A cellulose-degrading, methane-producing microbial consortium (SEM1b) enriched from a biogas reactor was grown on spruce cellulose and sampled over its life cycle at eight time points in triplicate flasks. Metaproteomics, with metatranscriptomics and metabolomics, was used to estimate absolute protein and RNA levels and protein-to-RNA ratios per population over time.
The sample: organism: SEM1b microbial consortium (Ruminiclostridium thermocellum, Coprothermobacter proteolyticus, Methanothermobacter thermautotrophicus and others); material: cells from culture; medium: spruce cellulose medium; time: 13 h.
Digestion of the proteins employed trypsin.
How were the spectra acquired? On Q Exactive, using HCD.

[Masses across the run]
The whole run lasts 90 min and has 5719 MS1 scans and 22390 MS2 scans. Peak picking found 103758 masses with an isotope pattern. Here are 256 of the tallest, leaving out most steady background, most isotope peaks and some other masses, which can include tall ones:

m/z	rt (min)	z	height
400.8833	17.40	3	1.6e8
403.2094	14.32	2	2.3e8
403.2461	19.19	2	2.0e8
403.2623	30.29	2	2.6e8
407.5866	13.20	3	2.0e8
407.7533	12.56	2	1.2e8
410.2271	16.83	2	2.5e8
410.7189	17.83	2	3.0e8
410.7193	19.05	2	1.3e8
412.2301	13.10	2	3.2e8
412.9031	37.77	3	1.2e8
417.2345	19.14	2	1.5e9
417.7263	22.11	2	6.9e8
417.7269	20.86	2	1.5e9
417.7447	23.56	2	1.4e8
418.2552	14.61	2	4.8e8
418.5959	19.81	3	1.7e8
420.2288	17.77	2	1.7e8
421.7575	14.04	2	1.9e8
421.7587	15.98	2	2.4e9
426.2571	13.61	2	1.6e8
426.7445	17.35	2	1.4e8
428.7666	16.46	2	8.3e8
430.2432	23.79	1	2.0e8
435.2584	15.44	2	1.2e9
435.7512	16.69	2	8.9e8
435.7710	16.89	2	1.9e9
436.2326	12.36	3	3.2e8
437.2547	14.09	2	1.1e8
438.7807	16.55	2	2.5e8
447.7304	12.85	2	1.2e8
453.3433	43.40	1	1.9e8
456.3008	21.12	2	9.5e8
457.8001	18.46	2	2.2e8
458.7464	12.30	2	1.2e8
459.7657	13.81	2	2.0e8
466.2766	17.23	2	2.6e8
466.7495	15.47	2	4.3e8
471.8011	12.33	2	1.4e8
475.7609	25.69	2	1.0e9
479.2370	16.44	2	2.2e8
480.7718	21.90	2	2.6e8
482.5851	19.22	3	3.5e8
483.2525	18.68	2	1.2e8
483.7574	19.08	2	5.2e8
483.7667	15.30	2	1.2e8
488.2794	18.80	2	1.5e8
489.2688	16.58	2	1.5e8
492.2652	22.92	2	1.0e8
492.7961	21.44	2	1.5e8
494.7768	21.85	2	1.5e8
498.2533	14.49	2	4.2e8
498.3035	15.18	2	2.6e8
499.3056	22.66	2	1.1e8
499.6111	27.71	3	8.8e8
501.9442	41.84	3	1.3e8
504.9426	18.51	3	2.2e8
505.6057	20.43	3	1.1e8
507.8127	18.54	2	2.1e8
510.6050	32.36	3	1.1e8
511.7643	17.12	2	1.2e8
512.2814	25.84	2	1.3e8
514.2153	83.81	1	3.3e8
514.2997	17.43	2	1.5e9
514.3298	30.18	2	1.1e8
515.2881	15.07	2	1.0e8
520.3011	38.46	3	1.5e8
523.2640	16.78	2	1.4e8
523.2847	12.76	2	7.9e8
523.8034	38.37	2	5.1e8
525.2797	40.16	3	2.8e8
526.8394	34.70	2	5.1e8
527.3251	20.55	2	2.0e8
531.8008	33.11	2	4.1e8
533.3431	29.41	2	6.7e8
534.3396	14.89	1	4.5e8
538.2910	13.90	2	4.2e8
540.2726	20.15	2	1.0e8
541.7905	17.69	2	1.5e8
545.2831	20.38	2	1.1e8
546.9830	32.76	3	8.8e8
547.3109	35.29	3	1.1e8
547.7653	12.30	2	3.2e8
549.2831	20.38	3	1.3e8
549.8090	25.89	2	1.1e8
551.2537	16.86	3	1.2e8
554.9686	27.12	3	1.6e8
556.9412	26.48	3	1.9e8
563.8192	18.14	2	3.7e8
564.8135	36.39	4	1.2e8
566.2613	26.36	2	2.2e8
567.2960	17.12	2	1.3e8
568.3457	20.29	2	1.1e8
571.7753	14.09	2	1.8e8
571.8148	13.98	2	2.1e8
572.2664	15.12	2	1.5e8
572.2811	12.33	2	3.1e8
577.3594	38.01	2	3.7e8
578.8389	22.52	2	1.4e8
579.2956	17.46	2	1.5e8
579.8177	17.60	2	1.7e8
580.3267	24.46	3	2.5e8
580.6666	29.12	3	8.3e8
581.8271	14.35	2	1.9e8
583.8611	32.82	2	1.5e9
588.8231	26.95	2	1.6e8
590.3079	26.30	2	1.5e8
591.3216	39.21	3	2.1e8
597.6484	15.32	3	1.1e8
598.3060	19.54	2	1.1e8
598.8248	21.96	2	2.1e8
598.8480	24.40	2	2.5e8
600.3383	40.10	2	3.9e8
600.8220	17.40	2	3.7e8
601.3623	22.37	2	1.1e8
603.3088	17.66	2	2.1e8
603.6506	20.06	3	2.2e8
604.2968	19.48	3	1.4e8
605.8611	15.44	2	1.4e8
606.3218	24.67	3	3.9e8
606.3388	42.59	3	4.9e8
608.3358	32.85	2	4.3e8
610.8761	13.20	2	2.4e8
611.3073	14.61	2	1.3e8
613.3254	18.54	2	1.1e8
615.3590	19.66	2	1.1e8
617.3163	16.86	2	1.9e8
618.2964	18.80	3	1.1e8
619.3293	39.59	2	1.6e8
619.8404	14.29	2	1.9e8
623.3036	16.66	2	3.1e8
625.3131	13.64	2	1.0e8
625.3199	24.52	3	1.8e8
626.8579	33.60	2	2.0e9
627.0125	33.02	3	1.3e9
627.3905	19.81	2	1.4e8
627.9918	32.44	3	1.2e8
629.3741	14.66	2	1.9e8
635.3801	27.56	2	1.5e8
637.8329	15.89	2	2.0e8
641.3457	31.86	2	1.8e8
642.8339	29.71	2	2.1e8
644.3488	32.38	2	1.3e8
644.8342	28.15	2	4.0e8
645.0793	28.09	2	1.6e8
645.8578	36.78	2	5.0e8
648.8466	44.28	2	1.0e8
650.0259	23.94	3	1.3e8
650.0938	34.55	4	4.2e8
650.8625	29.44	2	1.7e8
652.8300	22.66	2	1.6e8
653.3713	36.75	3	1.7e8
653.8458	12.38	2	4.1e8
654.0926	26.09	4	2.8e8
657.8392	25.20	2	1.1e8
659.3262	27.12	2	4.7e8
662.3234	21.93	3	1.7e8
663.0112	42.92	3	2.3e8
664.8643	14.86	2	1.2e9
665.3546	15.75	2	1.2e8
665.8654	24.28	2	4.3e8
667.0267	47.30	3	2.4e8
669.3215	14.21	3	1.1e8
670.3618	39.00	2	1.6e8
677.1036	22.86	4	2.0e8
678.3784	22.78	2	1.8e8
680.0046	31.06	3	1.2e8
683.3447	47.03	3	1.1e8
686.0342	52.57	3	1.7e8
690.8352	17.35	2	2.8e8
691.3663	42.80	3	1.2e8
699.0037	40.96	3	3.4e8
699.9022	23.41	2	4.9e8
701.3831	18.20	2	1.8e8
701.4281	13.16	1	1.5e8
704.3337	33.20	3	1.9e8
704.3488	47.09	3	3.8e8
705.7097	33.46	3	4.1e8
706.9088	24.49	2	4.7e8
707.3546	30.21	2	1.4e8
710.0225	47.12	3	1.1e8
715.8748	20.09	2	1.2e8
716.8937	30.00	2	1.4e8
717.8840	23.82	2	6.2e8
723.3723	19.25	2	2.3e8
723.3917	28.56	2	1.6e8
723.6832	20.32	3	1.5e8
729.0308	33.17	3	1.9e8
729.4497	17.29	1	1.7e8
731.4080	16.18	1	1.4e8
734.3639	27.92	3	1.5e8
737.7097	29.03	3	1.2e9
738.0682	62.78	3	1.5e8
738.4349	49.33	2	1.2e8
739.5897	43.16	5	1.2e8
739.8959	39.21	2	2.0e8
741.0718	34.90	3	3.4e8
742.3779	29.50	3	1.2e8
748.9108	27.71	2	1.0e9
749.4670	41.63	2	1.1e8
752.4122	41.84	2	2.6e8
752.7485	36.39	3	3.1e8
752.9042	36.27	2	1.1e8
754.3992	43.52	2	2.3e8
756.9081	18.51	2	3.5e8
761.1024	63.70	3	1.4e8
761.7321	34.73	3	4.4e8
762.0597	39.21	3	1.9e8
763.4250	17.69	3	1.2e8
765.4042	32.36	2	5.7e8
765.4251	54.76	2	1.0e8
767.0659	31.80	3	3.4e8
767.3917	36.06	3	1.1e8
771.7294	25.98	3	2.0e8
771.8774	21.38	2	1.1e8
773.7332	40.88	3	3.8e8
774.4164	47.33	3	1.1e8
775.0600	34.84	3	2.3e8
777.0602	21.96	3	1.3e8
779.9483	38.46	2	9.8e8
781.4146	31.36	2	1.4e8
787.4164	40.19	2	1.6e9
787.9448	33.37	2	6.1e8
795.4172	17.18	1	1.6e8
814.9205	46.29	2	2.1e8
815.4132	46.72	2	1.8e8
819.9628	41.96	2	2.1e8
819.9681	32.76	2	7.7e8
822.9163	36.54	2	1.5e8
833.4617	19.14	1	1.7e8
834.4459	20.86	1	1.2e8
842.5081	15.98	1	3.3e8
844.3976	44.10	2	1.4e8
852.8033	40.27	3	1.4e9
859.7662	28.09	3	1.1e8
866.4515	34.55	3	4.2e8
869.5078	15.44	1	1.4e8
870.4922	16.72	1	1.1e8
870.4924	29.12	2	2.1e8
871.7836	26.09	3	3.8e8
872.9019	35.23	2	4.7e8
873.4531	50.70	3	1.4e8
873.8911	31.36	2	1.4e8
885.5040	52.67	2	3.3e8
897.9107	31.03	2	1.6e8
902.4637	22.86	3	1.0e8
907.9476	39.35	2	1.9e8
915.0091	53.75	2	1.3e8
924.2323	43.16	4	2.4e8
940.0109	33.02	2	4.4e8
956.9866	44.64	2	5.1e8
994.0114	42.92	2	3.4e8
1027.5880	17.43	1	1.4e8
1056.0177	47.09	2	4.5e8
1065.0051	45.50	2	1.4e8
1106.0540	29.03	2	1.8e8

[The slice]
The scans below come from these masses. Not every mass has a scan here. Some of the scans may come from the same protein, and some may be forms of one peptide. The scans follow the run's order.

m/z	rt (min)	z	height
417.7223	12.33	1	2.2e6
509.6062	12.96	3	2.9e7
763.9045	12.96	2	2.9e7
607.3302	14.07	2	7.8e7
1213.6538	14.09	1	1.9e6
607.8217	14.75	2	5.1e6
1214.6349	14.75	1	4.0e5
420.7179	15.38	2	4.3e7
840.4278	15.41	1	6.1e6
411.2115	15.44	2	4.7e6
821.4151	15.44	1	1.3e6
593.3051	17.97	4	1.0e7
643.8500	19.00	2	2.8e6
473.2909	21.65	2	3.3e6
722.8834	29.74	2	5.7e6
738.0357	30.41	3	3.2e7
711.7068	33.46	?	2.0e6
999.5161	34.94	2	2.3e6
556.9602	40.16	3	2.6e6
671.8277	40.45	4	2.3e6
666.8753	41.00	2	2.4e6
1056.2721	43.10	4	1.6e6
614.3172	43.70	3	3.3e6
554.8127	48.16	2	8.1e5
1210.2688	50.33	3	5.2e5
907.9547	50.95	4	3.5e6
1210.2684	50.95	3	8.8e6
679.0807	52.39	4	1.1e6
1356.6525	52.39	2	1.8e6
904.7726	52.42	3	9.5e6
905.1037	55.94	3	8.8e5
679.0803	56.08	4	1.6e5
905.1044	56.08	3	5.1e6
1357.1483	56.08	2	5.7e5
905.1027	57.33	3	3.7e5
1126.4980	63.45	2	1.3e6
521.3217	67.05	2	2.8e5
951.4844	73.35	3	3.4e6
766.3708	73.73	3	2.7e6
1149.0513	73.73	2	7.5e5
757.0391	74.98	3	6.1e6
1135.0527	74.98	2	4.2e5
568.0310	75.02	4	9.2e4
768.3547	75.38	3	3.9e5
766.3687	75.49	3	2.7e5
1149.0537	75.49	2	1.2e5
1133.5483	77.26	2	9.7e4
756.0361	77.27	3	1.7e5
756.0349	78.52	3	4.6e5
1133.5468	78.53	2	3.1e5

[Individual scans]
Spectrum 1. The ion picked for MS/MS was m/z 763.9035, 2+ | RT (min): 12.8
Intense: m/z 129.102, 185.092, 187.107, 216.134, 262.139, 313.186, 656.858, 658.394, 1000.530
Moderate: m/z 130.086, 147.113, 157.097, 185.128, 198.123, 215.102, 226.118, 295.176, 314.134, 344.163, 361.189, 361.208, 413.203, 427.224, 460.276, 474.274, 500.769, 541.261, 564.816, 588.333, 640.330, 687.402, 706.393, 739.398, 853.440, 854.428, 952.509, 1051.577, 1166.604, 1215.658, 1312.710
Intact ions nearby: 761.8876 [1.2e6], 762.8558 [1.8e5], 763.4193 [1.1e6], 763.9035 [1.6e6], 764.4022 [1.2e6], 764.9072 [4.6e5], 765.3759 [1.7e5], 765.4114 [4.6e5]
Top hit: DVPSKPSEVQVVDK
Match confidence: 99%
Fragment assignments: y(1) (147.113), y(2) (262.139), y(3) (361.208), y(4) (460.276), y(5) (588.333), y(6) (687.402), y(9) (1000.530), y(9)^2 (500.769), y(10)^2 (564.816), y(11) (1215.658), y(12) (1312.710), y(12)^2 (656.858), y(13)^2 (706.393), b(2) (215.102), b(11) (1166.604), y(1)-18 (129.102), y(1)-17 (130.086), a(2) (187.107), internal PS-28 (157.097), internal PS (185.092), internal SK-18 (198.123), internal SK (216.134), internal PSK-18 (295.176), internal PSK (313.186), internal PSE (314.134), internal PSEV (413.203), internal PSEVQ (541.261), internal PSEVQV (640.330)

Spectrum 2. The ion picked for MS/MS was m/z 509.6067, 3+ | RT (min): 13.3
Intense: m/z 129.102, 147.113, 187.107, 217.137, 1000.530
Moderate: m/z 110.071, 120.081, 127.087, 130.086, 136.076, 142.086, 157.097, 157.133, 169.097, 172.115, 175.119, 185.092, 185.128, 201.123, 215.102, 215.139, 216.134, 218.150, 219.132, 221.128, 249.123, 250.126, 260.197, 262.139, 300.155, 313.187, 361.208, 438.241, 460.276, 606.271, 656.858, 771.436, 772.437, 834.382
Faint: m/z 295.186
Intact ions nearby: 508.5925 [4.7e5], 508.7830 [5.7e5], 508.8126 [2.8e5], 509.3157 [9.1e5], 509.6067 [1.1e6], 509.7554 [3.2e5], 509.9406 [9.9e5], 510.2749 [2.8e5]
The same neutral mass as scan 1, in a different charge state. Shared peaks include scan 1's b(2), y(1), y(2), y(3), y(4), y(9) and y(12)^2.
Top hit: DVPSKPSEVQVVDK
Match confidence: 90%
Fragment assignments: y(1) (147.113), y(2) (262.139), y(3) (361.208), y(4) (460.276), y(9) (1000.530), y(12)^2 (656.858), y(12)^3 (438.241), b(2) (215.102), y(1)-18 (129.102), y(1)-17 (130.086), a(2) (187.107), internal PSK (313.187)

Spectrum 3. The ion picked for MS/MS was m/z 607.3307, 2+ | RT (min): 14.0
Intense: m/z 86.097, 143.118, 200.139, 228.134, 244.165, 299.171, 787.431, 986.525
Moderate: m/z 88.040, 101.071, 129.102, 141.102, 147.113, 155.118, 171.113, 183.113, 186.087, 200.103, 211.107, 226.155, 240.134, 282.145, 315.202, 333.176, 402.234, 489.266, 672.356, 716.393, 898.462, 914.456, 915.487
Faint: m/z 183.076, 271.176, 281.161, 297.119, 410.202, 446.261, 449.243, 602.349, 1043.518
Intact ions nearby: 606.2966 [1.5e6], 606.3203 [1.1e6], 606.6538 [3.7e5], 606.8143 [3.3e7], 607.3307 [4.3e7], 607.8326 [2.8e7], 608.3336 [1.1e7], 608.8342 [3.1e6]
Top hit: NLAQANLSSAPK
Match confidence: 99%
Fragment assignments: y(1) (147.113), y(2) (244.165), y(3) (315.202), y(4) (402.234), y(5) (489.266), y(6) (602.349), y(7) (716.393), y(8) (787.431), y(9) (915.487), y(10) (986.525), b(2) (228.134), b(3) (299.171), y(1)-18 (129.102), y(2)-18 (226.155), y(9)-17 (898.462), y(9)-18^2 (449.243), b(2)-17 (211.107), b(3)-18 (281.161), b(3)-17 (282.145), b(4)-17 (410.202), a(2) (200.139), a(3) (271.176), internal AN (186.087), internal AQ (200.103), L/I immonium (86.097), Q immonium (101.071)
Likely interfering peptide: GLGAGANPEIGEK, 2+, precursor 606.81. Ions: b(2) (171.113), y(3) (333.176), y(4) (446.261), y(6) (672.356), y(9) (914.456)

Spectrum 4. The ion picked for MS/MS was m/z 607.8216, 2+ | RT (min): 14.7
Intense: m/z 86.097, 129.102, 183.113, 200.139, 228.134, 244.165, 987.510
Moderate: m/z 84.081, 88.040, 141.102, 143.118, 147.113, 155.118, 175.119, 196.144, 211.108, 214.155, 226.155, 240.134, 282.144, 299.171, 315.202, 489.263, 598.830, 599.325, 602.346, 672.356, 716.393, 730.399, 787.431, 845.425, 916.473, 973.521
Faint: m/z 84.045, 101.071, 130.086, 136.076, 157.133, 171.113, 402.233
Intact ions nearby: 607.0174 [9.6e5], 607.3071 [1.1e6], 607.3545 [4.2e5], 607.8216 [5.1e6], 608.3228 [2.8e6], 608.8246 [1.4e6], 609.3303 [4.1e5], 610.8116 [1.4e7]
Compared with scan 3, this peptide measures about 0.98 Da heavier. Recurring here: that scan's y(1), y(2), y(3), y(4), y(5), y(6), y(7) and y(8). Moved by the same mass: scan 3's y(9) to 916.473, y(10) to 987.510.
Top hit: NLAQ[+0.9840]ANLSSAPK
Match confidence: 99%
Fragment assignments: y(1) (147.113), y(2) (244.165), y(3) (315.202), y(4) (402.233), y(5) (489.263), y(6) (602.346), y(7) (716.393), y(8) (787.431), y(9) (916.473), y(10) (987.510), b(2) (228.134), b(3) (299.171), y(1)-18 (129.102), y(1)-17 (130.086), y(2)-18 (226.155), b(2)-17 (211.108), b(3)-17 (282.144), a(2) (200.139), K-17 immonium (84.081), L/I immonium (86.097)

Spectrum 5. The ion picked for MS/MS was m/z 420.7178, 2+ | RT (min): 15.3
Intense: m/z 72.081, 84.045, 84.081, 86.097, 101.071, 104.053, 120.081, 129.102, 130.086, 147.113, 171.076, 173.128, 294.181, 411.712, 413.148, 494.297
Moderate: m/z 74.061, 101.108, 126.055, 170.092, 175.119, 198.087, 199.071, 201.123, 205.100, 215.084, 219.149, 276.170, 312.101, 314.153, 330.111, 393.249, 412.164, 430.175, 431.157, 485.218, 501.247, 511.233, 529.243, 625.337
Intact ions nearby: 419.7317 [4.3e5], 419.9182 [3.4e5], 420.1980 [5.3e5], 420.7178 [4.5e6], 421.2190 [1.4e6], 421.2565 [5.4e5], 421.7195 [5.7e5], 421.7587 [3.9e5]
Top hit: QSMTVFK
Match confidence: 99%
Fragment assignments: y(1) (147.113), y(2) (294.181), y(3) (393.249), y(4) (494.297), y(5) (625.337), y(1)-18 (129.102), y(1)-17 (130.086), y(2)-18 (276.170), b(2)-18 (198.087), b(2)-17 (199.071), b(3)-17 (330.111), b(4)-18 (430.175), b(4)-17 (431.157), b(5)-18 (529.243), a(1) (101.071), precursor-18^2 (411.712), internal TV-28 (173.128), internal TV (201.123), V immonium (72.081), T immonium (74.061), Q-17 immonium (84.045), K-17 immonium (84.081), K immonium (101.108), M immonium (104.053), F immonium (120.081)

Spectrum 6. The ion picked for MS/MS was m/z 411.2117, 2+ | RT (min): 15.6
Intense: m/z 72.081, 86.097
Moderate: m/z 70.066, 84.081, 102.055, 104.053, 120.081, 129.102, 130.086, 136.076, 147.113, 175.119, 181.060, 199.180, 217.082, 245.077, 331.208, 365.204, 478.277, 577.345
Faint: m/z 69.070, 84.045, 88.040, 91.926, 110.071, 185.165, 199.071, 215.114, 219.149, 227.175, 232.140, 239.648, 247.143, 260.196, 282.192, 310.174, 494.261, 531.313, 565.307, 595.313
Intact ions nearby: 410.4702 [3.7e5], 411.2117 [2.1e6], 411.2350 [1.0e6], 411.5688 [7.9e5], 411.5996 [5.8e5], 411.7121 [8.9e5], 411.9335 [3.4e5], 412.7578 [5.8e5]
Top hit: DEVFVGR
Match confidence: 99%
Fragment assignments: y(1) (175.119), y(2) (232.140), y(3) (331.208), y(4) (478.277), y(5) (577.345), b(2) (245.077), y(2)-17 (215.114), a(1) (88.040), a(2) (217.082), V immonium (72.081), E-18 immonium (84.045), E immonium (102.055), F immonium (120.081)

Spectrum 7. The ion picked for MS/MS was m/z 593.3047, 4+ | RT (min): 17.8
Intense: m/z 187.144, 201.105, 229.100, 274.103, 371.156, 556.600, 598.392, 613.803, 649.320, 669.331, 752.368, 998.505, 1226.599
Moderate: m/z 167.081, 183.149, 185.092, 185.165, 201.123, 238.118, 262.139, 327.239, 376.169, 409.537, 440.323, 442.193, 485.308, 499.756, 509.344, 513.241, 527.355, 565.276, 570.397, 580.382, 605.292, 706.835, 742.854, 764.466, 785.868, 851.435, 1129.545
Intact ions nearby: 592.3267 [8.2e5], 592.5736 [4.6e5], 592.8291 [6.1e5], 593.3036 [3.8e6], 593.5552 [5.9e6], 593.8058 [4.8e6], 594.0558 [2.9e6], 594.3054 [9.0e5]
Top hit: unassigned

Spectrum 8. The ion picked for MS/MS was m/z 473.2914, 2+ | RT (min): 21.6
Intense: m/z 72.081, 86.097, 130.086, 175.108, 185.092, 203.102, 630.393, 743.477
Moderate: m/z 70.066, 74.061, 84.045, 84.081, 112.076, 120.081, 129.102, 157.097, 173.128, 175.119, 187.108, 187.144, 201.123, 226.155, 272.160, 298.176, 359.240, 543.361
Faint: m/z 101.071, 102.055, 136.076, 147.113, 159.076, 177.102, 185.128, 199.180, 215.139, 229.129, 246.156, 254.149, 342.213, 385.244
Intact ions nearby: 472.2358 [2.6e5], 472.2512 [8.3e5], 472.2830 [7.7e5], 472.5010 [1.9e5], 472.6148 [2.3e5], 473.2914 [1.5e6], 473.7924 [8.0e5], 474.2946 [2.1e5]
Top hit: TTLSAIIAR
Match confidence: 99%
Fragment assignments: y(1) (175.119), y(2) (246.156), y(3) (359.240), y(5) (543.361), y(6) (630.393), y(7) (743.477), b(2) (203.102), y(2)-17 (229.129), y(3)-17 (342.213), b(2)-18 (185.092), b(3)-18 (298.176), a(1) (74.061), a(2) (175.108), internal SA (159.076), internal LS-28 (173.128), internal AI (185.128), internal TL-28 (187.144), internal LS (201.123), internal TL (215.139), internal LSA-18 (254.149), internal LSA (272.160), internal LSAI (385.244), L/I immonium (86.097)

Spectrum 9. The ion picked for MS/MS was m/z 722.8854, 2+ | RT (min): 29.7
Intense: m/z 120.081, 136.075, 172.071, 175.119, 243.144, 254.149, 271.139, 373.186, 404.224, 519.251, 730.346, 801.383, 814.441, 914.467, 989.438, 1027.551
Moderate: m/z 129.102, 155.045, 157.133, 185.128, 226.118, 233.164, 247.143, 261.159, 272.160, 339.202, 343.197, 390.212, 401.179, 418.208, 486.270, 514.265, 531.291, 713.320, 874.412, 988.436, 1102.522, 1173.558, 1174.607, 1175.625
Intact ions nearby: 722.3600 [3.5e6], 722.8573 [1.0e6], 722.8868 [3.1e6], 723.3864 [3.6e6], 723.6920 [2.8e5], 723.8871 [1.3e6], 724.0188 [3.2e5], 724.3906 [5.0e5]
Top hit: GNVFILAPNDGTAR
Match confidence: 90%
Fragment assignments: y(1) (175.119), y(4) (404.224), y(5) (519.251), y(7) (730.346), y(8) (801.383), y(9) (914.467), y(10) (1027.551), b(2) (172.071), b(3) (271.139), b(4) (418.208), b(5) (531.291), y(7)-17 (713.320), b(2)-17 (155.045), b(4)-17 (401.179), b(5)-17 (514.265), a(3) (243.144), a(4) (390.212), internal LA-28 (157.133), internal LA (185.128), internal FI-28 (233.164), internal VF (247.143), internal FI (261.159), F immonium (120.081)

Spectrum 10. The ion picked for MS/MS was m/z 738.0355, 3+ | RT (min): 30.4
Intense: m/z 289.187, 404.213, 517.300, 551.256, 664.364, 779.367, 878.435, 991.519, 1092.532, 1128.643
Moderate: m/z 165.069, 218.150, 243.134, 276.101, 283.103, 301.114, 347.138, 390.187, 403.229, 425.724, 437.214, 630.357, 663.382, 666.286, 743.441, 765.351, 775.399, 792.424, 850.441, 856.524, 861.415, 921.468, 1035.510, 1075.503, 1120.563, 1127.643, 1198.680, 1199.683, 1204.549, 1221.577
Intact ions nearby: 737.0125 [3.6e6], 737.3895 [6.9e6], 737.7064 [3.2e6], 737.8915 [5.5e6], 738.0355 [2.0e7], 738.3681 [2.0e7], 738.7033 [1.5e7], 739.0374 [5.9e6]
Top hit: no peptide assigned
A peptide near this m/z would explain some peaks: LGEHNIDVLEGNEQFINAAK, 3+, precursor 737.71. Ions: y(2) (218.150), y(3) (289.187), y(4) (403.229), b(4) (437.214), b(5) (551.256), y(6) (663.382), b(7) (779.367), b(8) (878.435), b(9) (991.519), b(10) (1120.563)

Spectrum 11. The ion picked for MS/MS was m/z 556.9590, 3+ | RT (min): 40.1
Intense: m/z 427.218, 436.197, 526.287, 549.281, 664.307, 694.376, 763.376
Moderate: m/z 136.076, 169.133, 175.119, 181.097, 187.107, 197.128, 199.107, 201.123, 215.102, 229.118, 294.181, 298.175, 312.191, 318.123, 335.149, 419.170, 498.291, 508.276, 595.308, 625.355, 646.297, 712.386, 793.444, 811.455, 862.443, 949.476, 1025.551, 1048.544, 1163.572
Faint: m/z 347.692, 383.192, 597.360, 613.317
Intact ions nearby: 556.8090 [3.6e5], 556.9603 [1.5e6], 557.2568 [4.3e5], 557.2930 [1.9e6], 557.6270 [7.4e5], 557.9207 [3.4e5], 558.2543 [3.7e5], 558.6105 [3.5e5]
Top hit: none found

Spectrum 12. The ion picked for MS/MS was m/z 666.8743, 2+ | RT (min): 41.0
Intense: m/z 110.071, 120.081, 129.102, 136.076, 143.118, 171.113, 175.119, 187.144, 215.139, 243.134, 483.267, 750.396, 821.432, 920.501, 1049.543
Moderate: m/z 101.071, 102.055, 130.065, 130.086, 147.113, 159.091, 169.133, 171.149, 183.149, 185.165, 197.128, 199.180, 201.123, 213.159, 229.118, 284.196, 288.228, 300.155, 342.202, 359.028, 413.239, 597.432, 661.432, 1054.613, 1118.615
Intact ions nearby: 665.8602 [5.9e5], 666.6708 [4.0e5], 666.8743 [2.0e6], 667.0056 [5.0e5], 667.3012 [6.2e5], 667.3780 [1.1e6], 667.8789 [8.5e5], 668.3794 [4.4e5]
Top hit: GIIEVAPLAYMR
Match confidence: 90%
Close rivals: GLIEVAPLAYMR (prob. 5%)
These differ only by I and L, which have the same mass.
Fragment assignments (top candidate): y(1) (175.119), y(6) (750.396), y(7) (821.432), y(8) (920.501), y(9) (1049.543), b(2) (171.113), b(3) (284.196), b(4) (413.239), a(2) (143.118), internal EVA (300.155), internal IEV (342.202), E immonium (102.055), Y immonium (136.076)

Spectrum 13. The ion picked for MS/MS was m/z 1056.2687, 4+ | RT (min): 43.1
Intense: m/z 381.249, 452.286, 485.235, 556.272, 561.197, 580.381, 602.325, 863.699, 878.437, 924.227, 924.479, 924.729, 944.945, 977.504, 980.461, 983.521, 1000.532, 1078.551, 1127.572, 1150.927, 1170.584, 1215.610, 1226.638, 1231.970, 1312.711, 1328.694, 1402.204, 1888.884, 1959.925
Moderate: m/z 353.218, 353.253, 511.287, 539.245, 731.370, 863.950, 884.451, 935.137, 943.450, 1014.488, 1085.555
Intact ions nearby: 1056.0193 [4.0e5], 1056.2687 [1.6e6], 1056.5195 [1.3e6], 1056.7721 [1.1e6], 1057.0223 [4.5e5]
Top hit: DAINAAITYLEGGEPEATTTYNN[+0.9840]GVKDVPSKPSEVQVVDK as its M+1 isotope
Match confidence: 50%
Close rivals: DAINAAITYLEGGEPEATTTYN[+0.9840]NGVKDVPSKPSEVQVVDK as its M+1 isotope (prob. 10%)
Fragment assignments (top candidate): y(9) (1000.532), y(12) (1312.711), y(26)^2 (1402.204), y(26)^3 (935.137), b(5) (485.235), b(6) (556.272), b(6)-17 (539.245)

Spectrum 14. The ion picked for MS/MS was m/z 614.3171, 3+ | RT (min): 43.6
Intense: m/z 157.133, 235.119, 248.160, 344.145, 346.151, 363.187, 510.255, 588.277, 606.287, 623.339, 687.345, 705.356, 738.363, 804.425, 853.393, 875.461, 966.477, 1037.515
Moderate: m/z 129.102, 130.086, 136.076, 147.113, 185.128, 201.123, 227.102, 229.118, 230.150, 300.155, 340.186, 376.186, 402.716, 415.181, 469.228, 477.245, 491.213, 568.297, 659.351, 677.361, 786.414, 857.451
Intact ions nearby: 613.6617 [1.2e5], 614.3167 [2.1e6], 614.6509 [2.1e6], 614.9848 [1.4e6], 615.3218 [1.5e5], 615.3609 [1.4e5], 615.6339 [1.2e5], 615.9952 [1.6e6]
Top hit: unassigned

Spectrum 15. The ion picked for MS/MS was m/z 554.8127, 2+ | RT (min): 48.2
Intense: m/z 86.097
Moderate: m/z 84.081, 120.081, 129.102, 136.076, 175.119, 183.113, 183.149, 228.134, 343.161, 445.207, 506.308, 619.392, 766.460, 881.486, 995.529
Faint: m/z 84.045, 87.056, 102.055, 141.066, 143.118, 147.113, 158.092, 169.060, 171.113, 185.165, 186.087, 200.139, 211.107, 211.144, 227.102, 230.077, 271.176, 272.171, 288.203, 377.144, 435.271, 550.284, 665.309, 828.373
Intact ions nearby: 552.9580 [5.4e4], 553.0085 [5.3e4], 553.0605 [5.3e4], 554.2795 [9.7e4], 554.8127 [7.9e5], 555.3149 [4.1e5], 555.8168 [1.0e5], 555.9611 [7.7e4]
Top hit: INDFLAFLR
Match confidence: 99%
Fragment assignments: y(1) (175.119), y(2) (288.203), y(3) (435.271), y(4) (506.308), y(5) (619.392), y(6) (766.460), y(7) (881.486), y(8) (995.529), b(2) (228.134), b(3) (343.161), y(1)-17 (158.092), y(2)-17 (271.176), b(2)-17 (211.107), a(2) (200.139), internal ND (230.077), internal NDF (377.144), L/I immonium (86.097), N immonium (87.056), F immonium (120.081)

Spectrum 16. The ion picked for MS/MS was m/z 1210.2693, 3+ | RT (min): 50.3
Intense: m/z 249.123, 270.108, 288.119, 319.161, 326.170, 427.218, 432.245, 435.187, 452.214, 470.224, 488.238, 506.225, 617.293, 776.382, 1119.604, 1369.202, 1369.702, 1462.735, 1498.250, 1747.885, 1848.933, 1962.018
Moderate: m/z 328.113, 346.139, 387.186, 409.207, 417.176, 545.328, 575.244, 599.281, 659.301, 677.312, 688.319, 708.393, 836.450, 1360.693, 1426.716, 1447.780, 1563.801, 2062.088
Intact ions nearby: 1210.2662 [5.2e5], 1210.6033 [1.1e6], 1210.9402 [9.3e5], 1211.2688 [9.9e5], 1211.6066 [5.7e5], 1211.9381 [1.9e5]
Top hit: SIADTFAADPDITSYVITGQDAEKPSVQYIIDGK
Match confidence: 90%
Fragment assignments: y(3) (319.161), y(4) (432.245), y(5) (545.328), y(6) (708.393), y(7) (836.450), y(10) (1119.604), y(13) (1447.780), y(16) (1747.885), y(17) (1848.933), y(18) (1962.018), y(25)^2 (1369.202), y(26)^2 (1426.716), b(4) (387.186), b(5) (488.238), y(25)-17^2 (1360.693), b(5)-18 (470.224), b(6)-18 (617.293), internal TF (249.123), internal ADT-18 (270.108), internal ADT (288.119), internal PDI (326.170), internal DPD (328.113), internal PDIT (427.218), internal ADTF (435.187), internal PDITSY (677.312), y(25)^2 M+1 (1369.702)

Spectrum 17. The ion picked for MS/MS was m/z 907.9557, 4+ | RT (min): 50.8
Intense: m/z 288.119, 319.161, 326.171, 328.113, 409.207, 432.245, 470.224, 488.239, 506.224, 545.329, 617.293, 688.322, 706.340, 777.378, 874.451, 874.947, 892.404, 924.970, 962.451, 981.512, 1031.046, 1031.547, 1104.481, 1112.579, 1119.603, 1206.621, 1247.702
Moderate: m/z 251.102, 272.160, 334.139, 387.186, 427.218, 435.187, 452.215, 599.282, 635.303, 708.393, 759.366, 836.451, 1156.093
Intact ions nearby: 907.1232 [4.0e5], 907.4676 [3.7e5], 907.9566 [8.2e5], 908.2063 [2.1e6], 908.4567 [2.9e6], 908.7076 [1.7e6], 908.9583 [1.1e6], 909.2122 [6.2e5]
The same neutral mass as scan 16, at another charge. Recurring here: that scan's b(4), b(5), y(3), y(4), y(5), y(6), y(7) and y(10).
Top hit: SIADTFAADPDITSYVITGQDAEKPSVQYIIDGK
Match confidence: 99%
Fragment assignments: y(3) (319.161), y(4) (432.245), y(5) (545.329), y(6) (708.393), y(7) (836.451), y(10) (1119.603), y(11) (1247.702), y(16)^2 (874.451), y(17)^2 (924.970), y(18)^2 (981.512), y(19)^2 (1031.046), y(20)^2 (1112.579), y(21)^2 (1156.093), y(22)^2 (1206.621), b(3) (272.160), b(4) (387.186), b(5) (488.239), b(6) (635.303), b(7) (706.340), b(8) (777.378), b(9) (892.404), b(11) (1104.481), b(5)-18 (470.224), b(6)-18 (617.293), b(8)-18 (759.366), internal SY (251.102), internal ADT (288.119), internal PDI (326.171), internal DPD (328.113), internal PDIT (427.218), internal ADTF (435.187), y(16)^2 M+1 (874.947), y(19)^2 M+1 (1031.547)

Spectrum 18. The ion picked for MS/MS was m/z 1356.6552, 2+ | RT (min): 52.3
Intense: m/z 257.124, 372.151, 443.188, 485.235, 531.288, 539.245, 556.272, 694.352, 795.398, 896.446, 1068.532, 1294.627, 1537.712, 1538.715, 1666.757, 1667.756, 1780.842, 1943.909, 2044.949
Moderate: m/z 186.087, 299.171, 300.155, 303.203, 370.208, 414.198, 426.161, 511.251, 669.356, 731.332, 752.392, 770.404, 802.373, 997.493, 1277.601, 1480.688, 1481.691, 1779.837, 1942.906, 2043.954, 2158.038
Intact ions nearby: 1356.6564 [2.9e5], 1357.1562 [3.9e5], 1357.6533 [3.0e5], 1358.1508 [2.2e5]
Top hit: DAINAAITYLEGGEPEATTTYNNGVK
Match confidence: 99%
Fragment assignments: y(3) (303.203), y(5) (531.288), y(6) (694.352), y(7) (795.398), y(8) (896.446), y(9) (997.493), y(10) (1068.532), y(12) (1294.627), y(14) (1480.688), y(15) (1537.712), y(16) (1666.757), y(17) (1779.837), y(18) (1942.906), y(19) (2043.954), b(3) (300.155), b(4) (414.198), b(5) (485.235), b(6) (556.272), b(7) (669.356), b(8) (770.404), y(12)-17 (1277.601), b(6)-17 (539.245), b(8)-18 (752.392), internal NA (186.087), internal NAA (257.124), internal AIN (299.171), internal AINA (370.208), y(14) M+1 (1481.691), y(15) M+1 (1538.715), y(16) M+1 (1667.756), y(17) M+1 (1780.842), y(18) M+1 (1943.909), y(19) M+1 (2044.949)

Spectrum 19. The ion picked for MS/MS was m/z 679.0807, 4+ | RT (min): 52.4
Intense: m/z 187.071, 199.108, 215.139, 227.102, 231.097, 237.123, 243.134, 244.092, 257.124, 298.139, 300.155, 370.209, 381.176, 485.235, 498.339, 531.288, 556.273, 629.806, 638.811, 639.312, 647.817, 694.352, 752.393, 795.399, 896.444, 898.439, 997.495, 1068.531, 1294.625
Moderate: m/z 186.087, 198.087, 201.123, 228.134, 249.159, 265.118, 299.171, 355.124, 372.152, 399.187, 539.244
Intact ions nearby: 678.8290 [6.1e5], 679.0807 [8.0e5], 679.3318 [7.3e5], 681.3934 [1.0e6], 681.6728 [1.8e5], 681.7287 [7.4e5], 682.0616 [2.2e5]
Top hit: DAINAAITYLEGGEPEATTTYNNGVK as its M+1 isotope
Match confidence: 90%
Fragment assignments: y(5) (531.288), y(6) (694.352), y(7) (795.399), y(8) (896.444), y(9) (997.495), y(10) (1068.531), y(12) (1294.625), y(12)^2 (647.817), b(2) (187.071), b(3) (300.155), b(5) (485.235), b(6) (556.273), y(12)-18^2 (638.811), b(6)-17 (539.244), b(8)-18 (752.393), internal NA (186.087), internal EP-28 (199.108), internal IT (215.139), internal EP (227.102), internal IN (228.134), internal TY-28 (237.123), internal LE (243.134), internal EGG (244.092), internal NAA (257.124), internal TY (265.118), internal PEA (298.139), internal AIN (299.171), internal AINA (370.209), internal PEAT (399.187), y(12)-18^2 M+1 (639.312)

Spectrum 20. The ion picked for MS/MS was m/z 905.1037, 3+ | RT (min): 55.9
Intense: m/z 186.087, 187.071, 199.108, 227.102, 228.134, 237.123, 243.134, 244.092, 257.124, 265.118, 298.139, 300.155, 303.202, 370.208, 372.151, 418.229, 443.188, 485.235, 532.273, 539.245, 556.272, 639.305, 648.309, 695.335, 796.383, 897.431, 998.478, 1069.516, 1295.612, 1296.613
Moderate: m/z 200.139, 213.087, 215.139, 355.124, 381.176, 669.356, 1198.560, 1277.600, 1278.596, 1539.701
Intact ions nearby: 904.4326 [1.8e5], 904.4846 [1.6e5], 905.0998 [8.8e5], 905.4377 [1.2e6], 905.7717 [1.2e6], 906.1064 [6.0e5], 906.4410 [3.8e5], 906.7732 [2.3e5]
Relative to scan 18, this peptide measures about 0.99 Da heavier. The peaks in common include scan 18's b(3), b(5), b(6), b(7) and y(3). Shifted by that mass: that scan's y(5) to 532.273, y(6) to 695.335, y(7) to 796.383, y(8) to 897.431, y(9) to 998.478.
Top hit: DAINAAITYLEGGEPEATTTYNN[+0.9840]GVK
Match confidence: 98%
Fragment assignments: y(3) (303.202), y(4) (418.229), y(5) (532.273), y(6) (695.335), y(7) (796.383), y(8) (897.431), y(9) (998.478), y(10) (1069.516), y(11) (1198.560), y(12) (1295.612), y(12)^2 (648.309), b(2) (187.071), b(3) (300.155), b(5) (485.235), b(6) (556.272), b(7) (669.356), y(12)-18 (1277.600), y(12)-17 (1278.596), y(12)-18^2 (639.305), b(6)-17 (539.245), internal NA (186.087), internal EP-28 (199.108), internal IN-28 (200.139), internal IT (215.139), internal EP (227.102), internal IN (228.134), internal TY-28 (237.123), internal LE (243.134), internal EGG (244.092), internal NAA (257.124), internal TY (265.118), internal PEA (298.139), internal AINA (370.208), y(12) M+1 (1296.613)

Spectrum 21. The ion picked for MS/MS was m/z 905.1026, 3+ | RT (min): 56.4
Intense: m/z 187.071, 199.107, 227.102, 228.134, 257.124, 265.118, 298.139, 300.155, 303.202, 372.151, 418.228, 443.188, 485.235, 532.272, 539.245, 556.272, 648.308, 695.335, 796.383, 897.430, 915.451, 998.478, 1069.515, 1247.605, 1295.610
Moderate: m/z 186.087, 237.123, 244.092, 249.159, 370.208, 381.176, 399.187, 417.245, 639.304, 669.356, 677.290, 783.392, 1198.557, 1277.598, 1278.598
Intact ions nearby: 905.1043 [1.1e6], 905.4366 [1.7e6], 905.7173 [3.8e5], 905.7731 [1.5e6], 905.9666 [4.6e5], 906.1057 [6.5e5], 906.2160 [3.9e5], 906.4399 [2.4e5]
The same precursor as scan 20 and at about the same time. Shared peaks include that scan's y(6), y(7), y(8), y(9), y(10), y(11), y(12) and y(12)^2.
Top hit: DAINAAITYLEGGEPEATTTYNN[+0.9840]GVK
Match confidence: 90%
Close rivals: DAINAAITYLEGGEPEATTTYN[+0.9840]NGVK (prob. 10%)
The site of the modification is ambiguous.
Fragment assignments (top candidate): y(3) (303.202), y(4) (418.228), y(5) (532.272), y(6) (695.335), y(7) (796.383), y(8) (897.430), y(9) (998.478), y(10) (1069.515), y(11) (1198.557), y(12) (1295.610), y(12)^2 (648.308), b(2) (187.071), b(3) (300.155), b(5) (485.235), b(6) (556.272), b(7) (669.356), y(12)-18 (1277.598), y(12)-18^2 (639.304), b(6)-17 (539.245), b(9)-18 (915.451), internal NA (186.087), internal EP-28 (199.107), internal EP (227.102), internal IN (228.134), internal TY-28 (237.123), internal EGG (244.092), internal NAA (257.124), internal TY (265.118), internal PEA (298.139), internal AINA (370.208), internal PEAT (399.187), y(12)-18 M+1 (1278.598)

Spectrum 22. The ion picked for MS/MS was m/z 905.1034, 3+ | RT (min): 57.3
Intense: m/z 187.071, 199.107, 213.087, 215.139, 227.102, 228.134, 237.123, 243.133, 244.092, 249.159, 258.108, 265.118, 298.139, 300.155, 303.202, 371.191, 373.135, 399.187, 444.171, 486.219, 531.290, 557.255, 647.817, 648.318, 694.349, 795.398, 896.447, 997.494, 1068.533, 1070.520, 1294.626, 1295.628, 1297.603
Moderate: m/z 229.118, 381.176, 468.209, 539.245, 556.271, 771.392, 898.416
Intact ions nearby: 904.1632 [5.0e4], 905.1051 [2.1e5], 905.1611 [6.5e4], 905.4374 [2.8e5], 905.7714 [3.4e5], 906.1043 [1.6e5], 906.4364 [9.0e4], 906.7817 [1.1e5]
Same precursor as scan 20. A modification may sit on another residue here, which would move the fragments between the two sites. The peaks in common include that scan's b(2), b(3) and y(3).
Top hit: DAIN[+0.9840]AAITYLEGGEPEATTTYNNGVK
Match confidence: 98%
Fragment assignments: y(3) (303.202), y(5) (531.290), y(6) (694.349), y(7) (795.398), y(8) (896.447), y(9) (997.494), y(10) (1068.533), y(12) (1294.626), y(12)^2 (647.817), b(2) (187.071), b(3) (300.155), b(5) (486.219), b(6) (557.255), b(8) (771.392), b(5)-18 (468.209), b(6)-18 (539.245), internal EP-28 (199.107), internal IT (215.139), internal EP (227.102), internal IN[+0.9840] (229.118), internal TY-28 (237.123), internal LE (243.133), internal EGG (244.092), internal N[+0.9840]AA (258.108), internal TY (265.118), internal PEA (298.139), internal AIN[+0.9840]A (371.191), internal EGGE (373.135), internal PEAT (399.187), y(12)^2 M+1 (648.318), y(12) M+1 (1295.628)

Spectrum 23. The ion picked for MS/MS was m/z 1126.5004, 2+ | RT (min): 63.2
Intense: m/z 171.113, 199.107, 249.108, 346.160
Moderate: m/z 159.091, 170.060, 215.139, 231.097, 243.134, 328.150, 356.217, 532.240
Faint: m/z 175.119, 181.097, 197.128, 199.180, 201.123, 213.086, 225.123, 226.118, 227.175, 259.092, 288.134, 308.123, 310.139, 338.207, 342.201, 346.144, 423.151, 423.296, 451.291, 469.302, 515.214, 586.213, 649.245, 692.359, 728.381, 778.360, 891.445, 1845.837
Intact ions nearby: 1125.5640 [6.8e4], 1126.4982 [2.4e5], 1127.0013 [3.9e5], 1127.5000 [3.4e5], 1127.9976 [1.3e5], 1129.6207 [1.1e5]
Top hit: EILIDSGYYSESDFTWPTE
Match confidence: 90%
Fragment assignments: y(2) (249.108), y(3) (346.160), y(4) (532.240), b(2) (243.134), b(3) (356.217), b(4) (469.302), b(7) (728.381), b(8) (891.445), y(2)-18 (231.097), y(3)-18 (328.150), b(2)-18 (225.123), b(3)-18 (338.207), b(4)-18 (451.291), a(2) (215.139), internal PT-28 (171.113), internal PT-18 (181.097), internal PT (199.107), internal IL-28 (199.180), internal IL (227.175), internal TW (288.134), internal SGY (308.123), internal LID (342.201), internal DSGY (423.151), W immonium (159.091)

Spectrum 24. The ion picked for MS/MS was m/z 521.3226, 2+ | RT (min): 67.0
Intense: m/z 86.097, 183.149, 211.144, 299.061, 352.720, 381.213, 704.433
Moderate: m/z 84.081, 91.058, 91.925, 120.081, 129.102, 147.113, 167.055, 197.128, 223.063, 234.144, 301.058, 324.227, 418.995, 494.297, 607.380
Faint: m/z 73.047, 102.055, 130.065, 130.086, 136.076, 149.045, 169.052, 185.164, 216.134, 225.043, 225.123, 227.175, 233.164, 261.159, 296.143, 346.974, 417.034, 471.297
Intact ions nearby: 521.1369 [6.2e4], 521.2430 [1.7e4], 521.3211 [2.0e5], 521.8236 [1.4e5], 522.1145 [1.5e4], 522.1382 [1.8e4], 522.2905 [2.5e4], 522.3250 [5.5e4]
Top hit: [-17.0265]-QLLPIIFSK
Match confidence: 99%
Fragment assignments: y(1) (147.113), y(2) (234.144), y(3) (381.213), y(4) (494.297), y(5) (607.380), y(6) (704.433), y(6)^2 (352.720), b(2) (225.123), y(1)-18 (129.102), y(1)-17 (130.086), y(2)-18 (216.134), a(2) (197.128), internal LP-28 (183.149), internal LP (211.144), internal LL (227.175), internal IF-28 (233.164), internal IF (261.159), internal LLP (324.227), internal PIIF (471.297), K-17 immonium (84.081), L/I immonium (86.097), F immonium (120.081)

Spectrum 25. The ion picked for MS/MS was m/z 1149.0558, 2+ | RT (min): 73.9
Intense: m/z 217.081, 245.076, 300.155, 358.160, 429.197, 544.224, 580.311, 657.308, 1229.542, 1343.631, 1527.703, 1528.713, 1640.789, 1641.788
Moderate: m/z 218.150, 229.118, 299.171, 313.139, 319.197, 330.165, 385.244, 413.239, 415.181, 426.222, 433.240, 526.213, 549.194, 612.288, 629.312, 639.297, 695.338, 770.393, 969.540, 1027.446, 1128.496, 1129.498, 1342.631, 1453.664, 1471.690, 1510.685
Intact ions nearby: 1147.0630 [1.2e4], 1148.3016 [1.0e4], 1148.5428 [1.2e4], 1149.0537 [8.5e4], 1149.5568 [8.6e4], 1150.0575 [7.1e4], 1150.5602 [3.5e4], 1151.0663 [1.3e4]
Top hit: DEIADIIGQITTNW[+31.9898]DFNTAK
Match confidence: 90%
Fragment assignments: y(2) (218.150), y(3) (319.197), y(4) (433.240), y(5) (580.311), y(6) (695.338), y(8) (1027.446), y(9) (1128.496), y(10) (1229.542), y(11) (1342.631), y(13) (1527.703), y(14) (1640.789), b(2) (245.076), b(3) (358.160), b(4) (429.197), b(5) (544.224), b(6) (657.308), b(7) (770.393), y(12)-17 (1453.664), y(13)-17 (1510.685), b(5)-18 (526.213), b(6)-18 (639.297), a(2) (217.081), a(3) (330.165), a(6) (629.312), internal DI (229.118), internal IGQ (299.171), internal IAD (300.155), internal IADI (413.239), internal TNW[+31.9898]D (549.194), y(9) M+1 (1129.498), y(13) M+1 (1528.713), y(14) M+1 (1641.788)

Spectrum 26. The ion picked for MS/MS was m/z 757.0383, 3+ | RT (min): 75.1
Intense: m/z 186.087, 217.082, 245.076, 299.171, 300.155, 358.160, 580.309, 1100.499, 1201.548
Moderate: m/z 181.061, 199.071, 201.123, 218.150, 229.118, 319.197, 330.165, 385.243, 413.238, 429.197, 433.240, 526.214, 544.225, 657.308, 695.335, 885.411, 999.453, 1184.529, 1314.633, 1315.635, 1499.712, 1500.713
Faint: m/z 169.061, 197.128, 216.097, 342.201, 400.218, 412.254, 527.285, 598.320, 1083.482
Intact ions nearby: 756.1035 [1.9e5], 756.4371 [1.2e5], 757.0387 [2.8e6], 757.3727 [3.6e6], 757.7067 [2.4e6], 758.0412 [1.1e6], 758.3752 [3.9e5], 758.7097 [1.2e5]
Compared with scan 25, the neutral mass is about 28.00 Da lighter. The peaks in common include that scan's b(4), b(5), b(6), y(2), y(3), y(4), y(5) and y(6). Shifted by that mass: that scan's y(8) to 999.453, y(9) to 1100.499, y(10) to 1201.548, y(11) to 1314.633, y(13) to 1499.712.
Top hit: DEIADIIGQITTNW[+3.9949]DFNTAK
Match confidence: 90%
Fragment assignments: y(2) (218.150), y(3) (319.197), y(4) (433.240), y(5) (580.309), y(6) (695.335), y(7) (885.411), y(8) (999.453), y(9) (1100.499), y(10) (1201.548), y(11) (1314.633), y(13) (1499.712), b(2) (245.076), b(3) (358.160), b(4) (429.197), b(5) (544.225), b(6) (657.308), y(2)-17 (201.123), y(9)-17 (1083.482), y(10)-17 (1184.529), b(5)-18 (526.214), a(2) (217.082), a(3) (330.165), internal GQ (186.087), internal TN (216.097), internal DI (229.118), internal IGQ (299.171), internal IAD (300.155), internal DII (342.201), internal GQIT (400.218), internal IIGQ (412.254), internal IADI (413.238), y(11) M+1 (1315.635), y(13) M+1 (1500.713)

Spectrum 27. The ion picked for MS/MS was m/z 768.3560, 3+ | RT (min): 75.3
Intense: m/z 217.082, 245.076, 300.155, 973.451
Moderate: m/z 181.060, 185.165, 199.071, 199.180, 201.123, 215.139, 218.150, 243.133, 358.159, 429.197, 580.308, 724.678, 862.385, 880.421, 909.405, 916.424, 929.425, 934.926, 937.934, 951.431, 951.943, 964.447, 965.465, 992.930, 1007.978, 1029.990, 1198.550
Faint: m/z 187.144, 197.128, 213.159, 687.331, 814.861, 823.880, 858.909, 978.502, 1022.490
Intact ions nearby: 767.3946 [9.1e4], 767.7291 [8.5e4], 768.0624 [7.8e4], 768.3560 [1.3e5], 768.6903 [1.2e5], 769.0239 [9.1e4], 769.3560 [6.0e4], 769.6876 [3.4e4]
Top hit: DEIADIIGQITTNWDFNTAK and a calcium ion in place of two protons (+37.947 Da), position not fixed by the fragments
Match confidence: 40%
Fragment assignments: y(2) (218.150), y(5) (580.308), y(14)^2 (823.880), y(15)^2 (880.421), y(16)^2 (937.934), y(17)^2 (973.451), y(18)^2 (1029.990), b(2) (245.076), b(3) (358.159), b(4) (429.197), y(2)-17 (201.123), y(16)-17^2 (929.425), y(17)-18^2 (964.447), a(2) (217.082), internal IT-28 (187.144), internal IT-18 (197.128), internal IT (215.139), internal EI (243.133), internal IAD (300.155)

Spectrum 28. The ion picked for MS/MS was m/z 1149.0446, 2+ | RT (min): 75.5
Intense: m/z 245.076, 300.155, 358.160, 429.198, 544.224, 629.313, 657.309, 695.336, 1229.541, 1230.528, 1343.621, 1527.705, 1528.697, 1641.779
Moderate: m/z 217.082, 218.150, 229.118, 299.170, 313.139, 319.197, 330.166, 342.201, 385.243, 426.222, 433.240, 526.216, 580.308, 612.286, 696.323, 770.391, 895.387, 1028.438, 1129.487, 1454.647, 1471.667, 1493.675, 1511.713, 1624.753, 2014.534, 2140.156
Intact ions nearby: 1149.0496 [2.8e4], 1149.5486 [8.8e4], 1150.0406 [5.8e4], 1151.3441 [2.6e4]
Same precursor as scan 25, but 2 min later. Shared peaks include scan 25's b(7), y(2), y(3), y(4), y(5), y(6), y(10) and y(13).
Top hit: DEIADIIGQITTNW[+31.9898]DFNTAK
Match confidence: 85%
Fragment assignments: y(2) (218.150), y(3) (319.197), y(4) (433.240), y(5) (580.308), y(6) (695.336), y(10) (1229.541), y(13) (1527.705), b(2) (245.076), b(3) (358.160), b(4) (429.198), b(5) (544.224), b(6) (657.309), b(7) (770.391), y(7)-18 (895.387), b(5)-18 (526.216), a(2) (217.082), a(3) (330.166), a(6) (629.313), internal DI (229.118), internal IGQ (299.170), internal IAD (300.155), internal DII (342.201)

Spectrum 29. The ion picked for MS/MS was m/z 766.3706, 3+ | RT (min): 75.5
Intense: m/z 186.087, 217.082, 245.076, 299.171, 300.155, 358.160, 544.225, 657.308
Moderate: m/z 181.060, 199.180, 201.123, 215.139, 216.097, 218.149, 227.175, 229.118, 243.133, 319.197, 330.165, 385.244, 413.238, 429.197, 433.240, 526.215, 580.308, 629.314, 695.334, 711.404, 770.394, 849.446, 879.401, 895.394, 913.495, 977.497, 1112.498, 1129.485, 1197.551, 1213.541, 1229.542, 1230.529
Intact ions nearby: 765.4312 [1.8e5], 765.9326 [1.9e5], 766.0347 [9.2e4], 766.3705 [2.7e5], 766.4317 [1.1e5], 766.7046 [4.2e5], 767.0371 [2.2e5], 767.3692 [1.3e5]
The same neutral mass as scan 25, in a different charge state, but 2 min later. Shared peaks include scan 25's b(6), b(7), y(2), y(3), y(4), y(5), y(6) and y(10).
Top hit: DEIADIIGQITTNW[+31.9898]DFNTAK
Match confidence: 85%
Fragment assignments: y(2) (218.149), y(3) (319.197), y(4) (433.240), y(5) (580.308), y(6) (695.334), y(10) (1229.542), b(2) (245.076), b(3) (358.160), b(4) (429.197), b(5) (544.225), b(6) (657.308), b(7) (770.394), y(2)-17 (201.123), y(7)-18 (895.394), b(5)-18 (526.215), a(2) (217.082), a(3) (330.165), a(6) (629.314), internal GQ (186.087), internal II-28 (199.180), internal IT (215.139), internal TN (216.097), internal II (227.175), internal DI (229.118), internal EI (243.133), internal IGQ (299.171), internal IAD (300.155), internal IADI (413.238)

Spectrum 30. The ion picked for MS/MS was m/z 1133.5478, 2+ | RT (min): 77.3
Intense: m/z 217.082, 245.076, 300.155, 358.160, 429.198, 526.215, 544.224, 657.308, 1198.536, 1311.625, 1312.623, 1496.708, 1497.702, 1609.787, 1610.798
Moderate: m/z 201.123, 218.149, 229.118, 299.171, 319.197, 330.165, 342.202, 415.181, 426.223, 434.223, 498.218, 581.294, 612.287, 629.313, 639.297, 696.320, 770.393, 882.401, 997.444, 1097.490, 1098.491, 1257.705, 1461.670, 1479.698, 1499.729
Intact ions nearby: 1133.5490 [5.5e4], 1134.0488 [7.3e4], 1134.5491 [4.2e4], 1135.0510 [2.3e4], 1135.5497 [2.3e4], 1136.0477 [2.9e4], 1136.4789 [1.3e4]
Relative to scan 26, the neutral mass is about 3.01 Da lighter. The peaks in common include scan 26's b(2), b(3), b(4), b(5), b(6), y(2) and y(3). Moved by the same mass: scan 26's y(7) to 882.401, y(9) to 1097.490, y(10) to 1198.536, y(11) to 1311.625, y(13) to 1496.708.
Top hit: DEIADIIGQITTNWDFN[+0.9840]TAK
Match confidence: 99%
Fragment assignments: y(2) (218.149), y(3) (319.197), y(4) (434.223), y(5) (581.294), y(6) (696.320), y(7) (882.401), y(9) (1097.490), y(10) (1198.536), y(11) (1311.625), y(13) (1496.708), y(14) (1609.787), b(2) (245.076), b(3) (358.160), b(4) (429.198), b(5) (544.224), b(6) (657.308), b(7) (770.393), y(2)-17 (201.123), b(5)-18 (526.215), b(6)-18 (639.297), a(2) (217.082), a(3) (330.165), a(6) (629.313), internal DI (229.118), internal IGQ (299.171), internal IAD (300.155), internal DII (342.202), y(9) M+1 (1098.491), y(11) M+1 (1312.623), y(13) M+1 (1497.702)

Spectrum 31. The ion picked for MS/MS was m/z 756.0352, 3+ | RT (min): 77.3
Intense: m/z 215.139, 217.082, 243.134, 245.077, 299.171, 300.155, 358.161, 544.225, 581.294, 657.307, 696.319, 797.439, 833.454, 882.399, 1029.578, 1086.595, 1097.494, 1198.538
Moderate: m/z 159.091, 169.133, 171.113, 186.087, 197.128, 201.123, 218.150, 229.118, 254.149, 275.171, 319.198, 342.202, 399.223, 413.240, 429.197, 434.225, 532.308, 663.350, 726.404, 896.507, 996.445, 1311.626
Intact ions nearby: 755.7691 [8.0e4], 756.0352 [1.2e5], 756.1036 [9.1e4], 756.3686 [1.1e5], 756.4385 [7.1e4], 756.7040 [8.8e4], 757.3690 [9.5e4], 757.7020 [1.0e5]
Same neutral mass as scan 30, at another charge and at about the same time. Recurring here: that scan's y(3), y(4), y(5), y(6), y(7), y(9), y(10) and y(11).
Top hit: DEIADIIGQITTNWDFN[+0.9840]TAK
Match confidence: 99%
Fragment assignments: y(2) (218.150), y(3) (319.198), y(4) (434.225), y(5) (581.294), y(6) (696.319), y(7) (882.399), y(8) (996.445), y(9) (1097.494), y(10) (1198.538), y(11) (1311.626), b(2) (245.077), b(3) (358.161), b(4) (429.197), b(5) (544.225), b(6) (657.307), y(2)-17 (201.123), a(2) (217.082), internal IG (171.113), internal GQ (186.087), internal IT-18 (197.128), internal IT (215.139), internal DI (229.118), internal EI (243.134), internal IGQ (299.171), internal IAD (300.155), internal DII (342.202), internal DIIG (399.223), internal IADI (413.240), W immonium (159.091)

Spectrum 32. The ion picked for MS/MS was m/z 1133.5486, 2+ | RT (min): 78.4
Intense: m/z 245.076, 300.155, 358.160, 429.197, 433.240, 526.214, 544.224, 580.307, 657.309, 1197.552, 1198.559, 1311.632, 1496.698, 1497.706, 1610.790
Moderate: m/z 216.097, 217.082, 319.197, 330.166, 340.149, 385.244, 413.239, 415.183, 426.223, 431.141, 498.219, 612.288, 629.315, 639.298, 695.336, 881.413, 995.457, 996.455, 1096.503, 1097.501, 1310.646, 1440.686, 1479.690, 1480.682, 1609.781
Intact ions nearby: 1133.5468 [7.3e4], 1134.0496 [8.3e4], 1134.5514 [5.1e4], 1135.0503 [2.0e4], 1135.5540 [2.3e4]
The same neutral mass as scan 31, at another charge. A modification may sit on another residue here, which would move the fragments between the two sites. The peaks in common include that scan's b(2), b(3), b(4), b(5), b(6) and y(3).
Top hit: DEIADIIGQ[+0.9840]ITTNWDFNTAK
Match confidence: 95%
Fragment assignments: y(3) (319.197), y(4) (433.240), y(5) (580.307), y(6) (695.336), y(7) (881.413), y(8) (995.457), y(9) (1096.503), y(10) (1197.552), y(11) (1310.646), y(13) (1496.698), y(14) (1609.781), b(2) (245.076), b(3) (358.160), b(4) (429.197), b(5) (544.224), b(6) (657.309), b(3)-18 (340.149), b(5)-18 (526.214), b(6)-18 (639.298), a(2) (217.082), a(3) (330.166), a(6) (629.315), internal TN (216.097), internal IAD (300.155), internal IADI (413.239), y(8) M+1 (996.455), y(9) M+1 (1097.501), y(10) M+1 (1198.559), y(13) M+1 (1497.706)

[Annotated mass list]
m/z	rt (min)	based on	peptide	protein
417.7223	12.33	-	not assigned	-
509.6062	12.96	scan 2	DVPSKPSEVQVVDK	rbsB
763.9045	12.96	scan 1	DVPSKPSEVQVVDK	rbsB
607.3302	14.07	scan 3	NLAQANLSSAPK	rbsB
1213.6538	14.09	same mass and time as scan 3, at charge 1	NLAQANLSSAPK	rbsB
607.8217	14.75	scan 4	NLAQ[+0.9840]ANLSSAPK	rbsB
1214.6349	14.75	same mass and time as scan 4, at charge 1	NLAQ[+0.9840]ANLSSAPK	rbsB
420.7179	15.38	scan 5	QSMTVFK	rbsB
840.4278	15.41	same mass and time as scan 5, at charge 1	QSMTVFK	rbsB
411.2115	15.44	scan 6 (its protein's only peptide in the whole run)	DEVFVGR	asd (rests on one peptide)
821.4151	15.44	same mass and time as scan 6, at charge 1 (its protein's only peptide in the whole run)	DEVFVGR	asd (rests on one peptide)
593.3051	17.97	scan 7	not assigned	-
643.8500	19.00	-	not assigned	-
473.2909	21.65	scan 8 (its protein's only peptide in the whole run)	TTLSAIIAR	ruvB (rests on one peptide)
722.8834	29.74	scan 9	GNVFILAPNDGTAR	rbsB
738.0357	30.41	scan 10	not assigned	-
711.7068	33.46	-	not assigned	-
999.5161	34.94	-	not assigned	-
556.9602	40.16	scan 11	not assigned	-
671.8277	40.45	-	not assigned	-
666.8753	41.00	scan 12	GIIEVAPLAYMR	phoH
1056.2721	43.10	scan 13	DAINAAITYLEGGEPEATTTYNN[+0.9840]GVKDVPSKPSEVQVVDK as its M+1 isotope (only a guess)	rbsB, if the peptide is right
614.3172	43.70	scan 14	not assigned	-
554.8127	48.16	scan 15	INDFLAFLR	phoH
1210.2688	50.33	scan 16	SIADTFAADPDITSYVITGQDAEKPSVQYIIDGK	rbsB
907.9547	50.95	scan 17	SIADTFAADPDITSYVITGQDAEKPSVQYIIDGK	rbsB
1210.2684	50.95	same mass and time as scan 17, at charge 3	SIADTFAADPDITSYVITGQDAEKPSVQYIIDGK	rbsB
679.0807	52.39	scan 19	DAINAAITYLEGGEPEATTTYNNGVK as its M+1 isotope	rbsB
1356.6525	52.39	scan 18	DAINAAITYLEGGEPEATTTYNNGVK	rbsB
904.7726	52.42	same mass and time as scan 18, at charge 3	DAINAAITYLEGGEPEATTTYNNGVK	rbsB
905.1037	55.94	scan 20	DAINAAITYLEGGEPEATTTYNN[+0.9840]GVK	rbsB
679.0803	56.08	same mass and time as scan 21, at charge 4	DAINAAITYLEGGEPEATTTYNN[+0.9840]GVK (site uncertain)	rbsB
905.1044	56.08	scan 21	DAINAAITYLEGGEPEATTTYNN[+0.9840]GVK (site uncertain)	rbsB
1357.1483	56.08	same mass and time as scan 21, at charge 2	DAINAAITYLEGGEPEATTTYNN[+0.9840]GVK (site uncertain)	rbsB
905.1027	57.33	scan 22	DAIN[+0.9840]AAITYLEGGEPEATTTYNNGVK	rbsB
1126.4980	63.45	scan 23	EILIDSGYYSESDFTWPTE	rbsB
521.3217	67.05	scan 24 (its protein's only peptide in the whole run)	[-17.0265]-QLLPIIFSK	Nitrite and sulphite reductase 4Fe-4S region (A3DIG4) (rests on one peptide)
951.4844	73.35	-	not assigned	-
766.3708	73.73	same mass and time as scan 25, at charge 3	DEIADIIGQITTNW[+31.9898]DFNTAK	rbsB
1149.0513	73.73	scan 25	DEIADIIGQITTNW[+31.9898]DFNTAK	rbsB
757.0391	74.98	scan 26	DEIADIIGQITTNW[+3.9949]DFNTAK	rbsB
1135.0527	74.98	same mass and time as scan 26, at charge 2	DEIADIIGQITTNW[+3.9949]DFNTAK	rbsB
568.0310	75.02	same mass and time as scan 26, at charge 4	DEIADIIGQITTNW[+3.9949]DFNTAK	rbsB
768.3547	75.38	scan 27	DEIADIIGQITTNWDFNTAK plus a calcium ion in place of two protons (+37.947 Da), site not determined (only a guess)	rbsB, if the peptide is right
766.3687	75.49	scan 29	DEIADIIGQITTNW[+31.9898]DFNTAK	rbsB
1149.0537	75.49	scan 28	DEIADIIGQITTNW[+31.9898]DFNTAK	rbsB
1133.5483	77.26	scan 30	DEIADIIGQITTNWDFN[+0.9840]TAK	rbsB
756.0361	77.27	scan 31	DEIADIIGQITTNWDFN[+0.9840]TAK	rbsB
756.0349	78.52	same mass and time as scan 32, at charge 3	DEIADIIGQ[+0.9840]ITTNWDFNTAK	rbsB
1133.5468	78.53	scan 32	DEIADIIGQ[+0.9840]ITTNWDFNTAK	rbsB

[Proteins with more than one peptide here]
- Scans 1, 2, 3, 4, 5, 9, 16, 17, 18, 19, 20, 21, 22, 23, 25, 26, 28, 29, 30, 31 and 32: 8 peptides of Periplasmic sugar-binding protein (rbsB, B5Y8T2, Coprothermobacter proteolyticus). These scans cover residues 211-242, 246-300, 308-347 and 352-370 of its 370 residues. Scans 13 and 27 may belong here too.
- Scans 12 and 15: 2 peptides of PhoH-like protein (phoH, B5Y7U6, Coprothermobacter proteolyticus). These scans cover residues 53-61 and 207-218 of its 317 residues.